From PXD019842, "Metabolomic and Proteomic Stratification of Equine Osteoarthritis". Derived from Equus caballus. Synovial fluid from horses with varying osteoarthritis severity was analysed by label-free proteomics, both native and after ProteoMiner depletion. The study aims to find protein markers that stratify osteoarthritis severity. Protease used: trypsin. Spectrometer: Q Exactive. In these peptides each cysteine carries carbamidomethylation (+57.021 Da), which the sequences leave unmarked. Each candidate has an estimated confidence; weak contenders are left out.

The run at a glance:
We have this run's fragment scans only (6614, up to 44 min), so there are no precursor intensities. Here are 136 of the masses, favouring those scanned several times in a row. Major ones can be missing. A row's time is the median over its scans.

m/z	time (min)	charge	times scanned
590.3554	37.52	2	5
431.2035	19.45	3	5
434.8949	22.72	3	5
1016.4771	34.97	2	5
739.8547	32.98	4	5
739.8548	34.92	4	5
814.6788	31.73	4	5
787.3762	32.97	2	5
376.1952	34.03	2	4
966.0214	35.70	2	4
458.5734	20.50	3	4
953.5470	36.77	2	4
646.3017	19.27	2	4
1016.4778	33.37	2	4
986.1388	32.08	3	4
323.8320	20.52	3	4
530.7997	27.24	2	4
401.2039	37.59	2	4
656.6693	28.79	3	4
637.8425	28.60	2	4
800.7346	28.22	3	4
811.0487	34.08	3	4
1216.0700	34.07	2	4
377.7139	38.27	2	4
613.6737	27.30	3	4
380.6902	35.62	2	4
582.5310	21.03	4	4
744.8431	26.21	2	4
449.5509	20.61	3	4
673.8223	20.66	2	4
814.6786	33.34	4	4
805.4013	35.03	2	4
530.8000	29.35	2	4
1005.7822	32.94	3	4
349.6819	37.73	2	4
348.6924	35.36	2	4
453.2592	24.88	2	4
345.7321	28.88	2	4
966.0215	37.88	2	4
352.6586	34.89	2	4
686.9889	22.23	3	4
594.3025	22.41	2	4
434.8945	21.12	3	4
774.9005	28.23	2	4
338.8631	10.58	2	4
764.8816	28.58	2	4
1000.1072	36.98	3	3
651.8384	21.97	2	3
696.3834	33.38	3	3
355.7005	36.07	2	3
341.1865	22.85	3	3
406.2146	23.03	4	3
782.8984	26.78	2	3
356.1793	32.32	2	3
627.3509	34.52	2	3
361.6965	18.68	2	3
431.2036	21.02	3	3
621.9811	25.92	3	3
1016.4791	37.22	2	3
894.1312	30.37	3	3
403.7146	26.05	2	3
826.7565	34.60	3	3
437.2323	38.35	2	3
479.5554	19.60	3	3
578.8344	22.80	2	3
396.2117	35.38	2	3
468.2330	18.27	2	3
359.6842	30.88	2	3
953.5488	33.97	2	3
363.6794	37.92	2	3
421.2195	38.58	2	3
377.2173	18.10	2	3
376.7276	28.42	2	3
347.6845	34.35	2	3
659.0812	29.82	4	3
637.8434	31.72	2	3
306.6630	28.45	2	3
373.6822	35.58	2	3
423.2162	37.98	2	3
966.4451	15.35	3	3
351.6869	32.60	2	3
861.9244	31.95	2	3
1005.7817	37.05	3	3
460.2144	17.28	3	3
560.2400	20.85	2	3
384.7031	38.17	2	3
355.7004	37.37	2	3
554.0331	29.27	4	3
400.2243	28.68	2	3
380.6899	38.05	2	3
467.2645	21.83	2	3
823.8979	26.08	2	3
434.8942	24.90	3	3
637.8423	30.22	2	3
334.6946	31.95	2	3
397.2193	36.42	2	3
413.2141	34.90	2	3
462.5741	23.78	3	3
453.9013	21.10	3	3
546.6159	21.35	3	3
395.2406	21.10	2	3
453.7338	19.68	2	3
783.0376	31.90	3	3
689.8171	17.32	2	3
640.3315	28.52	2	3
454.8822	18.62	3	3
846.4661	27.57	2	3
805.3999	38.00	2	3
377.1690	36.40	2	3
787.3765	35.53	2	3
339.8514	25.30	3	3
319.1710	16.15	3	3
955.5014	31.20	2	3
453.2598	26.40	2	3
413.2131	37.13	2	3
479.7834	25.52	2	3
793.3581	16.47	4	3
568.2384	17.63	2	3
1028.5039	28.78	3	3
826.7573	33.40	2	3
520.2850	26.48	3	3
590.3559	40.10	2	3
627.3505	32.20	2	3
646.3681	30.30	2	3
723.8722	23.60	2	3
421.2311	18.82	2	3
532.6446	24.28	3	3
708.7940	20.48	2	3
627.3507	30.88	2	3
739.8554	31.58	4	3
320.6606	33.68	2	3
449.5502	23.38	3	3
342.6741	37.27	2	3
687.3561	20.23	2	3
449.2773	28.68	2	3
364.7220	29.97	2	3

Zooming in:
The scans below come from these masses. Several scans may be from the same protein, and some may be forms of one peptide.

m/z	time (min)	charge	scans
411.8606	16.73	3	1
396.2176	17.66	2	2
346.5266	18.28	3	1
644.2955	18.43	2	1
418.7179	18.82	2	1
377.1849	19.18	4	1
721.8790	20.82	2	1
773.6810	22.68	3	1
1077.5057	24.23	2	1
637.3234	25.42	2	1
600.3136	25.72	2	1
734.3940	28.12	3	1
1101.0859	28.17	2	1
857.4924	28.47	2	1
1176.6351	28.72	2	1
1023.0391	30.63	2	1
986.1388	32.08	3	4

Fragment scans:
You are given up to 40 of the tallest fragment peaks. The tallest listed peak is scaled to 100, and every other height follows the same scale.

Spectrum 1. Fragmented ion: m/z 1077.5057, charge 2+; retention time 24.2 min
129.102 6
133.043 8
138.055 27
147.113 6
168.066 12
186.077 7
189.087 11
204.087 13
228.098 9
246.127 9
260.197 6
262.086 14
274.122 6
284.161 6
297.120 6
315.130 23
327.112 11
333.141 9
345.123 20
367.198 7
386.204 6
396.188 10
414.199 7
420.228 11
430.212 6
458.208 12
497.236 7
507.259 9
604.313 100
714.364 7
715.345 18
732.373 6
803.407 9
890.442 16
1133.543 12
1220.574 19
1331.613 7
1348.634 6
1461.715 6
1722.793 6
Candidates: {"TSGSVTCLQSGWSAQPSCIK": 0.99}
Source protein: Complement factor H (CFH, F7E3H8)
Fragment assignments: 129.102: y1-H2O; 133.043: imm C(cam); 147.113: y1; 189.087: b2; 228.098: b3-H2O; 246.127: int CL-CO; 260.197: y2; 262.086: int TC; 274.122: int CL; 315.130: b4-H2O; 327.112: int PSC-H2O; 333.141: b4; 345.123: int PSC; 386.204: int LQSG; 414.199: b5-H2O; 420.228: y3; 458.208: int PSCI; 507.259: y4; 604.313: y5; 714.364: y6-H2O; 715.345: y6-NH3; 732.373: y6; 803.407: y7; 890.442: y8; 1133.543: y10; 1220.574: y11; 1331.613: y12-NH3; 1348.634: y12; 1461.715: y13; 1722.793: y15

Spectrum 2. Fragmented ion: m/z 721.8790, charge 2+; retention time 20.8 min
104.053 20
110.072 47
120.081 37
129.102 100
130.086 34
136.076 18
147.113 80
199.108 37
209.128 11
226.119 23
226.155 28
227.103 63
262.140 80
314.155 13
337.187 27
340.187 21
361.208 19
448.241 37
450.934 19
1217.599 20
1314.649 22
Candidates: {"KPEIENGNLSVDK": 0.99}
Source protein: Sushi domain-containing protein (LOC106783161, F6YWC0)
Fragment assignments: 129.102: y1-H2O; 130.086: y1-NH3; 147.113: y1; 199.108: int PE-CO; 209.128: b2-NH3; 226.155: b2; 227.103: int PE; 262.140: y2; 337.187: b3-H2O; 340.187: int PEI; 361.208: y3; 448.241: y4; 1217.599: y11; 1314.649: y12

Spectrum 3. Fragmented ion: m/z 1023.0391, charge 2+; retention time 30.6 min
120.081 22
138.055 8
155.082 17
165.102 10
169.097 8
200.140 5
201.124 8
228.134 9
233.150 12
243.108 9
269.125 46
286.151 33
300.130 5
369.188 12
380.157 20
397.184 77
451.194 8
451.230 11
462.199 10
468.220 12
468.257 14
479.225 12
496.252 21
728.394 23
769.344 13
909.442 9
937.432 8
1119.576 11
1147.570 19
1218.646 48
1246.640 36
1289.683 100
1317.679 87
Candidates: {"FCGTFRPAPLVAPGNQVTL": 0.90}
Source protein: Procollagen C-endopeptidase enhancer (PCOLCE, F6WZ69)
Fragment assignments: 120.081: imm F; 233.150: y2; 269.125: int PGN; 300.130: int GNQ; 397.184: int PGNQ; 496.252: int PGNQV; 728.394: y7; 769.344: b6; 909.442: a8; 937.432: b8; 1119.576: a10; 1147.570: b10; 1218.646: a11; 1246.640: b11; 1289.683: a12; 1317.679: b12

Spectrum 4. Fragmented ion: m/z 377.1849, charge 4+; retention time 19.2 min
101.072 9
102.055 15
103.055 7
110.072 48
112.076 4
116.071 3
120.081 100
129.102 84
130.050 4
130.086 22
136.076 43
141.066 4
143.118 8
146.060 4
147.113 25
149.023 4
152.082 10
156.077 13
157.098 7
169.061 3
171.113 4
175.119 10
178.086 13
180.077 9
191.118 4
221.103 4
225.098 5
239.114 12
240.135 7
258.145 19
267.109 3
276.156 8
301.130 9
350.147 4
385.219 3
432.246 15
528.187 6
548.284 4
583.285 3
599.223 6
Candidates: {"KTESHEQSFGVEK": 0.90}
Source protein: Factor VII-activating protease (HABP2, A0A5F5PJC3)
Fragment assignments: 101.072: imm Q; 102.055: imm E; 110.072: imm H; 120.081: imm F; 129.102: y1-H2O; 130.086: y1-NH3; 147.113: y1; 157.098: int GV; 225.098: int SH; 239.114: int HE-CO; 258.145: y2-H2O; 267.109: int HE; 276.156: y2; 432.246: y4; 583.285: b5

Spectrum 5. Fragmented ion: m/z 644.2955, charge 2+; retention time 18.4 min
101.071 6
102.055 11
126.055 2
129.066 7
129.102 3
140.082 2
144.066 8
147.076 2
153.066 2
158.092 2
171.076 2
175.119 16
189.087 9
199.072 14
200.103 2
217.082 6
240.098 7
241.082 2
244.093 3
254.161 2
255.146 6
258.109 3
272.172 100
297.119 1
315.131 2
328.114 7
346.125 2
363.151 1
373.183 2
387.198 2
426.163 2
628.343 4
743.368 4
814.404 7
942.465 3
Candidates: {"DTEQADQIDPR": 0.99}
Source protein: Vitamin K-dependent protein C (PROC, A0A3Q2HDL4)
Fragment assignments: 101.071: imm Q; 102.055: imm E; 158.092: y1-NH3; 175.119: y1; 189.087: a2; 199.072: b2-H2O; 200.103: int QA; 217.082: b2; 240.098: int EQ-H2O; 244.093: int DQ; 254.161: y2-H2O; 255.146: y2-NH3; 258.109: int EQ; 272.172: y2; 315.131: int QAD; 328.114: b3-H2O; 346.125: b3; 387.198: y3; 628.343: y5; 743.368: y6; 814.404: y7; 942.465: y8

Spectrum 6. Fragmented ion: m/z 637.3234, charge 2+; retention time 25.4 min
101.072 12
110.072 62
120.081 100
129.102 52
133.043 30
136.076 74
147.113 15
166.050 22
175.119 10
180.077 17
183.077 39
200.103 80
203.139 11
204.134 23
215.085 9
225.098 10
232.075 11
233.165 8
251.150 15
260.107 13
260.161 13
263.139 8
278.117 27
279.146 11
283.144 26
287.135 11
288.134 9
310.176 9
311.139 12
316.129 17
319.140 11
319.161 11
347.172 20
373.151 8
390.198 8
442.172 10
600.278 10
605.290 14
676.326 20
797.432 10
Candidates: {"AQFILHSQACV": 0.55}
Source protein: Complement C3 (C3, A0A9L0RG95), if the peptide is right
Fragment assignments: 101.072: imm Q; 110.072: imm H; 120.081: imm F; 133.043: imm C(cam); 183.077: b2-NH3; 200.103: b2; 260.107: y2-H2O; 278.117: y2; 287.135: int SQA; 347.172: b3; 797.432: b7

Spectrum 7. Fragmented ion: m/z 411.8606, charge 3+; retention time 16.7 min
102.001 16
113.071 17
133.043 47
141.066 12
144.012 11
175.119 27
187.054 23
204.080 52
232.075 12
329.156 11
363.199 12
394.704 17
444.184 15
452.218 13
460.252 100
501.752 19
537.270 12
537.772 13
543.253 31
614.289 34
Candidates: {"CAVDRGDPSTR": 0.99}
Source protein: HHIP like 2 (HHIPL2, F6TAH8)
Fragment assignments: 133.043: a1; 175.119: y1; 204.080: a2; 232.075: b2; 329.156: int DRG; 363.199: y3; 394.704: y7++; 444.184: int DRGD; 452.218: y8++; 460.252: y4; 501.752: y9++; 537.270: y10++; 537.772: y10++ iso1; 614.289: y6-H2O

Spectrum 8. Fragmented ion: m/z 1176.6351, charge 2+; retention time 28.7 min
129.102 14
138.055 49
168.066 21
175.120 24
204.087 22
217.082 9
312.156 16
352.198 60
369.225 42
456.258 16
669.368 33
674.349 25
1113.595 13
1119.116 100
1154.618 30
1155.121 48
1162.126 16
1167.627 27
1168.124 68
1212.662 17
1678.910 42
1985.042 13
Candidates: {"DTLTSRPAQGIVTTLENVSPPR": 0.90}
Source protein: Fibronectin (FN1, Q28377)
Fragment assignments: 175.120: y1; 217.082: b2; 312.156: b3-H2O; 352.198: y3-NH3; 369.225: y3; 456.258: y4; 669.368: y6; 674.349: b6; 1113.595: y10; 1119.116: y21++; 1167.627: precursor-H2O++; 1168.124: precursor-NH3++; 1212.662: y11; 1678.910: y16

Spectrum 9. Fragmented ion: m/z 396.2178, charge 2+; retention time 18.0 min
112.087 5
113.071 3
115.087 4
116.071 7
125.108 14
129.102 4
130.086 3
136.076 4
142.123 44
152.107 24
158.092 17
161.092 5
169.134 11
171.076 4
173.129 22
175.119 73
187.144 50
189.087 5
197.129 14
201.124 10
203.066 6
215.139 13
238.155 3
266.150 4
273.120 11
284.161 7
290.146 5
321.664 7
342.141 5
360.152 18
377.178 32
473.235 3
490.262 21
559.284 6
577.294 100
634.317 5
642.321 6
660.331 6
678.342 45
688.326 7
Candidates: {"LTSLSDR": 0.99}
Source protein: C4a anaphylatoxin (LOC100059239, A0A9L0R7H5)
Fragment assignments: 112.087: imm R-NH3; 158.092: y1-NH3; 161.092: int TS-CO; 171.076: int TS-H2O; 173.129: int SL-CO; 175.119: y1; 187.144: a2; 189.087: int TS; 197.129: b2-H2O; 201.124: int SL; 203.066: int SD; 215.139: b2; 273.120: y2-NH3; 284.161: b3-H2O; 290.146: y2; 360.152: y3-NH3; 377.178: y3; 473.235: y4-NH3; 490.262: y4; 559.284: y5-H2O; 577.294: y5; 660.331: y6-H2O; 678.342: y6

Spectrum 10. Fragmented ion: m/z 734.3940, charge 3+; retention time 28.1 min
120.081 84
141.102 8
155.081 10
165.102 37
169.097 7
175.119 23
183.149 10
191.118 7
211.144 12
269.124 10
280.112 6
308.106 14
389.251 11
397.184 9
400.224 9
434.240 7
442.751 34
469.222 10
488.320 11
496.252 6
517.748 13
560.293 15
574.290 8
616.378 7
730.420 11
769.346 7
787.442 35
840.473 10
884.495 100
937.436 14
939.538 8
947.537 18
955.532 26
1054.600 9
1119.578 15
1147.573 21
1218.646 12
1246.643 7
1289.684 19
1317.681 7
Against scan 3, this peptide measures about 156.10 Da heavier. The peaks in common include that scan's b6, b8, b10, b11 and b12. Moved by the same mass: scan 3's y2 to 389.251 (y3 here), y7 to 884.495 (y8 here).
Candidates: {"FCGTFRPAPLVAPGNQVTLR": 0.99}
Source protein: Procollagen C-endopeptidase enhancer (PCOLCE, F6WZ69)
Fragment assignments: 120.081: imm F; 141.102: int PA-CO; 155.081: int PG; 169.097: int PA; 175.119: y1; 183.149: int PL-CO; 211.144: int PL; 269.124: int PGN; 280.112: a2; 308.106: b2; 389.251: y3; 397.184: int PGNQ; 434.240: y8-NH3++; 442.751: y8++; 469.222: b8++; 488.320: y4; 496.252: int PGNQV; 517.748: b9++; 574.290: b10++; 616.378: y5; 730.420: y6; 769.346: b6; 787.442: y7; 884.495: y8; 937.436: b8; 947.537: y18++; 955.532: y9; 1054.600: y10; 1119.578: a10; 1147.573: b10; 1218.646: a11; 1246.643: b11; 1289.684: a12; 1317.681: b12

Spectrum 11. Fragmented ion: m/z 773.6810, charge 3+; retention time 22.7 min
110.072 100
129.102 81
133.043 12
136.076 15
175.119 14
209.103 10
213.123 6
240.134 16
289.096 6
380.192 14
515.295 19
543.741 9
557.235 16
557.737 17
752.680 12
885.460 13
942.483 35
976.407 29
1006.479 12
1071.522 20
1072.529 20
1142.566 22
Candidates: {"KEDSCQLDHAEGPCLGM(+15.99)ISR": 0.60}
Source protein: Protein AMBP (AMBP, A0A5F5PEG5), if the peptide is right
Fragment assignments: 110.072: imm H; 133.043: imm C(cam); 175.119: y1; 240.134: b2-H2O; 515.295: y5-CH4SO; 557.235: b9++; 557.737: b9++ iso1; 885.460: y8-CH4SO; 942.483: y9-CH4SO; 976.407: b8; 1006.479: y9; 1071.522: y10-CH4SO; 1072.529: y10-CH4SO iso1; 1142.566: y11-CH4SO

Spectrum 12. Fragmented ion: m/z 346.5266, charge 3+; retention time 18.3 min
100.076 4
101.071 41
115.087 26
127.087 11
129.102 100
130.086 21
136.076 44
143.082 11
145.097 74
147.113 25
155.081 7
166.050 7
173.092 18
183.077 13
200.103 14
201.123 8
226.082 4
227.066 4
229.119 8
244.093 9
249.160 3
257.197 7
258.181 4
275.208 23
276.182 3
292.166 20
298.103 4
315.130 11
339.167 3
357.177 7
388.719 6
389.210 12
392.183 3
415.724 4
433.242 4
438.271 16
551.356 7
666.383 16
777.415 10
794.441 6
Candidates: {"KKFGVESDK": 0.50, "DLYEKNKK": 0.15}
Different peptides fit this precursor.
Source protein: Pericentriolar material 1 (PCM1, A0A5F5PVB1), if the peptide is right
Fragment assignments (best match): 129.102: b2++; 130.086: y1-NH3; 147.113: y1; 257.197: b2; 388.719: b7++

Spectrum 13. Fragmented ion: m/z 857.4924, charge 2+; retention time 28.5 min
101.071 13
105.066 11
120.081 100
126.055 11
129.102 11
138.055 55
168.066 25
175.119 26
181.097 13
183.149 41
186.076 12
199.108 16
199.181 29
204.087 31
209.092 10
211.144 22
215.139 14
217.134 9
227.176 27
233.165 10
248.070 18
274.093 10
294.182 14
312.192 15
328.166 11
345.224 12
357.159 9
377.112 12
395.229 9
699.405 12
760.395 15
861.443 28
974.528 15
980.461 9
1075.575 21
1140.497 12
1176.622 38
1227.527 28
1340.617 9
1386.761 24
Candidates: {"LLTPITTLTSEQIQR": 0.99}
Source protein: Collagen alpha-3(VI) chain (COL6A3, A0A5F5PTP6)
Fragment assignments: 101.071: imm Q; 175.119: y1; 199.181: a2; 227.176: b2; 294.182: int LTP-H2O; 312.192: int LTP; 760.395: y6; 861.443: y7; 974.528: y8; 1075.575: y9; 1176.622: y10; 1386.761: y12

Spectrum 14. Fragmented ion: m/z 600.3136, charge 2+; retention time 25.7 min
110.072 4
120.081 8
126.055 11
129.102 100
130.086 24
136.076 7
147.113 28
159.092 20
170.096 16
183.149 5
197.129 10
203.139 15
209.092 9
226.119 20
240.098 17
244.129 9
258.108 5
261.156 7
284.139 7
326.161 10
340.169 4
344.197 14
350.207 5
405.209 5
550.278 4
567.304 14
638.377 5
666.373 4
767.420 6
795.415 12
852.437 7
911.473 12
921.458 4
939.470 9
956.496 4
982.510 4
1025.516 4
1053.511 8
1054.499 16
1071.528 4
Candidates: {"(-17.03)-QIWRVEGSNK": 0.99}
Source protein: Gelsolin (GSN, Q28372)
Fragment assignments: 129.102: y1-H2O; 130.086: y1-NH3; 147.113: y1; 159.092: imm W; 197.129: a2; 244.129: y2-NH3; 261.156: y2; 405.209: y4; 550.278: b4-NH3; 567.304: b4; 638.377: a5; 666.373: b5; 767.420: a6; 795.415: b6; 852.437: b7; 911.473: a8; 921.458: b8-H2O; 939.470: b8; 1025.516: a9; 1053.511: b9

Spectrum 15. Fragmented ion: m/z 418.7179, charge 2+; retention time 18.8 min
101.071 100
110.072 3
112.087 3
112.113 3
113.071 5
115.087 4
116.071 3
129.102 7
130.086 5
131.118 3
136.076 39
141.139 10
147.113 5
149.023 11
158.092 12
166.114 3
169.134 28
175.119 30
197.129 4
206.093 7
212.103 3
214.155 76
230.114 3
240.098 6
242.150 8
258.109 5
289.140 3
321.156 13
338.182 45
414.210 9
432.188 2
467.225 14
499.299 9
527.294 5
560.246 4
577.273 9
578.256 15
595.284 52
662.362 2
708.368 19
Candidates: {"GAIREYQ": 0.70}
Source protein: Cytoplasmic dynein 1 heavy chain 1 (DYNC1H1, A0A9L0TRH1), if the peptide is right
Fragment assignments: 101.071: a2; 112.087: imm R-NH3; 136.076: imm Y; 214.155: a3; 242.150: b3; 289.140: y4-H2O++; 499.299: a5; 527.294: b5; 577.273: y4-H2O; 578.256: y4-NH3; 595.284: y4; 708.368: y5

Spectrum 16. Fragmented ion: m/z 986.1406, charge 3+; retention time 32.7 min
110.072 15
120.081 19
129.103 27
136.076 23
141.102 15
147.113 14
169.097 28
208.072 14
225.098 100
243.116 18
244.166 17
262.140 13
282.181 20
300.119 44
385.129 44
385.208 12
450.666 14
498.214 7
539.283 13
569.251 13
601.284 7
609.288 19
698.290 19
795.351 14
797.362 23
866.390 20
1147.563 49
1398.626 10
Candidates: {"SHCIAEVKEDDLPSDLPALAADFAEDK": 0.90}
Source protein: Albumin (ALB, P35747)
Fragment assignments: 110.072: imm H; 120.081: imm F; 129.103: y1-H2O; 141.102: int PA-CO; 147.113: y1; 169.097: int PA; 225.098: b2; 262.140: y2; 282.181: int LPA; 300.119: int PSD; 385.129: b3; 498.214: b4; 539.283: int PALAAD; 569.251: b5; 609.288: y5; 698.290: b6; 795.351: y7; 797.362: b7; 866.390: y8; 1147.563: y11

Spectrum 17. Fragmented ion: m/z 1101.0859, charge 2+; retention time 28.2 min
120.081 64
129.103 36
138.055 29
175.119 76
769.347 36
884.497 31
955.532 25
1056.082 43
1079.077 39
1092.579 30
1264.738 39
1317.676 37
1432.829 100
Same neutral mass as scan 10, in a different charge state and at about the same time. The peaks in common include that scan's b6, b12, y1, y8 and y9.
Candidates: {"FCGTFRPAPLVAPGNQVTLR": 0.90}
Source protein: Procollagen C-endopeptidase enhancer (PCOLCE, F6WZ69)
Fragment assignments: 120.081: imm F; 175.119: y1; 769.347: b6; 884.497: y8; 955.532: y9; 1092.579: precursor-NH3++; 1264.738: y12; 1317.676: b12; 1432.829: y14

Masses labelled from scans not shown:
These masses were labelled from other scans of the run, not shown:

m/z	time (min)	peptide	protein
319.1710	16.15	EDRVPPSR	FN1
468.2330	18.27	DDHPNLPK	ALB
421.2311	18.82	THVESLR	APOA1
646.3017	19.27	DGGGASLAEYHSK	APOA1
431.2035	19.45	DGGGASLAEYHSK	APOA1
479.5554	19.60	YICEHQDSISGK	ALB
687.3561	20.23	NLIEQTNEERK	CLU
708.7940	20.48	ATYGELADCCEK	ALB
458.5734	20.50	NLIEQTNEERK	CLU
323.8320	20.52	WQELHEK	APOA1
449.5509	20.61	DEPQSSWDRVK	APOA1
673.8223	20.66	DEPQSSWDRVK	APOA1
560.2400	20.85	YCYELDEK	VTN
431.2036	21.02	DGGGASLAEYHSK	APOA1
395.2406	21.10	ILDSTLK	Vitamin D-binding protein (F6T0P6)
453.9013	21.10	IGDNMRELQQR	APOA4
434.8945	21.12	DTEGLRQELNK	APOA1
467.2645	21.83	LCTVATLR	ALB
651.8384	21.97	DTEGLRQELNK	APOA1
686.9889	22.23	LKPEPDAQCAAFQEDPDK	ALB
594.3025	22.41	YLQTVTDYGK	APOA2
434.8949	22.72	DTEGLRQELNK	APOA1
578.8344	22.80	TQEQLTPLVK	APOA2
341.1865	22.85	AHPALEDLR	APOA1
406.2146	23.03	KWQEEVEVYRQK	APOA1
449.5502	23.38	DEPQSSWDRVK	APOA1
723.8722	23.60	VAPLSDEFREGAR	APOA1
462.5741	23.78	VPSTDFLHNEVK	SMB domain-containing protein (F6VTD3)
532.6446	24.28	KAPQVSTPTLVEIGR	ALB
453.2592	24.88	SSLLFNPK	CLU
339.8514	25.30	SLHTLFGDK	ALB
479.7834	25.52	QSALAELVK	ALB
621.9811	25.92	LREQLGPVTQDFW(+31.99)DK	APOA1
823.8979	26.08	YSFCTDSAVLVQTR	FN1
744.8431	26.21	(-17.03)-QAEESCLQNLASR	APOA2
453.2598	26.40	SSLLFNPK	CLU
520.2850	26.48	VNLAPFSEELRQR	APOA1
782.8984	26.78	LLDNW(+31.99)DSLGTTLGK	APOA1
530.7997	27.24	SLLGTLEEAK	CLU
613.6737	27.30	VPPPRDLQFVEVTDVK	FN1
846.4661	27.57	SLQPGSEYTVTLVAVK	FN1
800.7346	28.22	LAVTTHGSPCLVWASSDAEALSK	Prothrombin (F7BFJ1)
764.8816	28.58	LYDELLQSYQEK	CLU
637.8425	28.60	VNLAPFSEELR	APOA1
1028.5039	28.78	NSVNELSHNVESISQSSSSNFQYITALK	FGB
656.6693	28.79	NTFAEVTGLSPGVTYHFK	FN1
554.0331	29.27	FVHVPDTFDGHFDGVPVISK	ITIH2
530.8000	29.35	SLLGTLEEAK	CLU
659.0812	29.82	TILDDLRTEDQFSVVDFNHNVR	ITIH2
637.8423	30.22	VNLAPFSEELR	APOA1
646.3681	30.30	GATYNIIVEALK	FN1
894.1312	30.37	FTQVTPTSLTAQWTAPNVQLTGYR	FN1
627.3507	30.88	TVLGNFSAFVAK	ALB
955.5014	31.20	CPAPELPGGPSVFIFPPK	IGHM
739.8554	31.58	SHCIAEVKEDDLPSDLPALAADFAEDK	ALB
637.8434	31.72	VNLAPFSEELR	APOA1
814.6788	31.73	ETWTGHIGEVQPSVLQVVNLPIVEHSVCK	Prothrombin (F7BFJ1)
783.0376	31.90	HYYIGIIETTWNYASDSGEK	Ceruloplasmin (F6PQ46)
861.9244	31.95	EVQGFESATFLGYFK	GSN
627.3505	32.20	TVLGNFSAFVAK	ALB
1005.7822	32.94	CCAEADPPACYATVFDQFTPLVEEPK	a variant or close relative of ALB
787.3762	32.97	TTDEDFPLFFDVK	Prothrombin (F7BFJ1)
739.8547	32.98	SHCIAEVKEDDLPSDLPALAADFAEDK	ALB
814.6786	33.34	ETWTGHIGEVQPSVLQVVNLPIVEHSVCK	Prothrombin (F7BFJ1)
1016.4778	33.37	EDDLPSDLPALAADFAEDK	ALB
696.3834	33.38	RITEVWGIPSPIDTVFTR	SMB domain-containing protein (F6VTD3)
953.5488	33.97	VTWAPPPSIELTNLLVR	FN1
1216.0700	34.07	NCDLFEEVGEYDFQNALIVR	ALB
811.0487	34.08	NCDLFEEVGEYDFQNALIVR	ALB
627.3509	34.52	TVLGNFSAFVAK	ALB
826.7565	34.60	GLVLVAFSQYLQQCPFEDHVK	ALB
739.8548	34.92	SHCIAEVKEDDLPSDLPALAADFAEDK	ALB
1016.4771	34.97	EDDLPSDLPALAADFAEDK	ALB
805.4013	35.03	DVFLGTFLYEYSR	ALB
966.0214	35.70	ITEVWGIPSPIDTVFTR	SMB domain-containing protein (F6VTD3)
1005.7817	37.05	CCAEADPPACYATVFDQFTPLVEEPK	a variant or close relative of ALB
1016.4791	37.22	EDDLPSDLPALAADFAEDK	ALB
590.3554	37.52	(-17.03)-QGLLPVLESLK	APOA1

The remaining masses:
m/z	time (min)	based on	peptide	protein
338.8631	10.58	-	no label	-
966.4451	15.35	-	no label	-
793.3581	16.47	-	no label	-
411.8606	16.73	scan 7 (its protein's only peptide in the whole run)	CAVDRGDPSTR	HHIPL2 (rests on one peptide)
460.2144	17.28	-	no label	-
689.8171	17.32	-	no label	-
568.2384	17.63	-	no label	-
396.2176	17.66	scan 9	LTSLSDR	C4a anaphylatoxin (A0A9L0R7H5)
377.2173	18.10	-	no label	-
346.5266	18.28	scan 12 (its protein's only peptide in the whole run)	KKFGVESDK (uncertain)	PCM1, if the peptide is right (rests on one peptide)
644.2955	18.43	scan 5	DTEQADQIDPR	PROC
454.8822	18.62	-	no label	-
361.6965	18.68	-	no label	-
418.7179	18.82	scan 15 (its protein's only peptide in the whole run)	GAIREYQ (uncertain)	DYNC1H1, if the peptide is right (rests on one peptide)
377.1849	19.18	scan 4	KTESHEQSFGVEK	HABP2
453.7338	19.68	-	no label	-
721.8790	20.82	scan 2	KPEIENGNLSVDK	Sushi domain-containing protein (F6YWC0)
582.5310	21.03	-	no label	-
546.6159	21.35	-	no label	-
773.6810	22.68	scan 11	KEDSCQLDHAEGPCLGM(+15.99)ISR (uncertain)	AMBP, if the peptide is right
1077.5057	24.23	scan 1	TSGSVTCLQSGWSAQPSCIK	CFH
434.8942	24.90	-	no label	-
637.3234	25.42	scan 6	AQFILHSQACV (uncertain)	Complement C3 (A0A9L0RG95), if the peptide is right
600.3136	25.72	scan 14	(-17.03)-QIWRVEGSNK	GSN
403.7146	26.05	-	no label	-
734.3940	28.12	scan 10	FCGTFRPAPLVAPGNQVTLR	PCOLCE
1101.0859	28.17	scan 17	FCGTFRPAPLVAPGNQVTLR	PCOLCE
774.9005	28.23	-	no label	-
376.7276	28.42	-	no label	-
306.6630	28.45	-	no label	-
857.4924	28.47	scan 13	LLTPITTLTSEQIQR	COL6A3
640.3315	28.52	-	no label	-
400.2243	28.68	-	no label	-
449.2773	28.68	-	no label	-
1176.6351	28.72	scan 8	DTLTSRPAQGIVTTLENVSPPR	FN1
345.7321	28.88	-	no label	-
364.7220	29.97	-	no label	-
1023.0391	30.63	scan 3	FCGTFRPAPLVAPGNQVTL	PCOLCE
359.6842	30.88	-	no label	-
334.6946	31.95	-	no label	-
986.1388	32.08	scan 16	SHCIAEVKEDDLPSDLPALAADFAEDK	ALB
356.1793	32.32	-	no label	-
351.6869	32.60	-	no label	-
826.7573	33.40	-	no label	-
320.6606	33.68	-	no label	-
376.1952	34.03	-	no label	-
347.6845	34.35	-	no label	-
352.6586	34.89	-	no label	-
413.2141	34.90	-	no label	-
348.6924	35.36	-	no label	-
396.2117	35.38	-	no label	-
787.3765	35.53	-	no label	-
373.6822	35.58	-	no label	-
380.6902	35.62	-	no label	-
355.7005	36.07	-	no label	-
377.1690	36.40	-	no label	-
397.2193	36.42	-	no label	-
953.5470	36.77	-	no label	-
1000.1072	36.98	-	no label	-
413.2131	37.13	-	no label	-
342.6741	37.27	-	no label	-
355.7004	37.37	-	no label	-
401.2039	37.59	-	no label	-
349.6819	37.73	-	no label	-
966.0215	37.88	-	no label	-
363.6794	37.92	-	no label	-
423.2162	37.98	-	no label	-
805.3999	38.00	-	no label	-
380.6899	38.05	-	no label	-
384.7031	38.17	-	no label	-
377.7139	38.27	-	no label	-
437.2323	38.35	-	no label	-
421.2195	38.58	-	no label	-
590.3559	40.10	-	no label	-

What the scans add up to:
- Scans 3, 10 and 17: 2 peptides of Procollagen C-endopeptidase enhancer (PCOLCE, F6WZ69). These scans cover residues 147-166 of its 495 residues.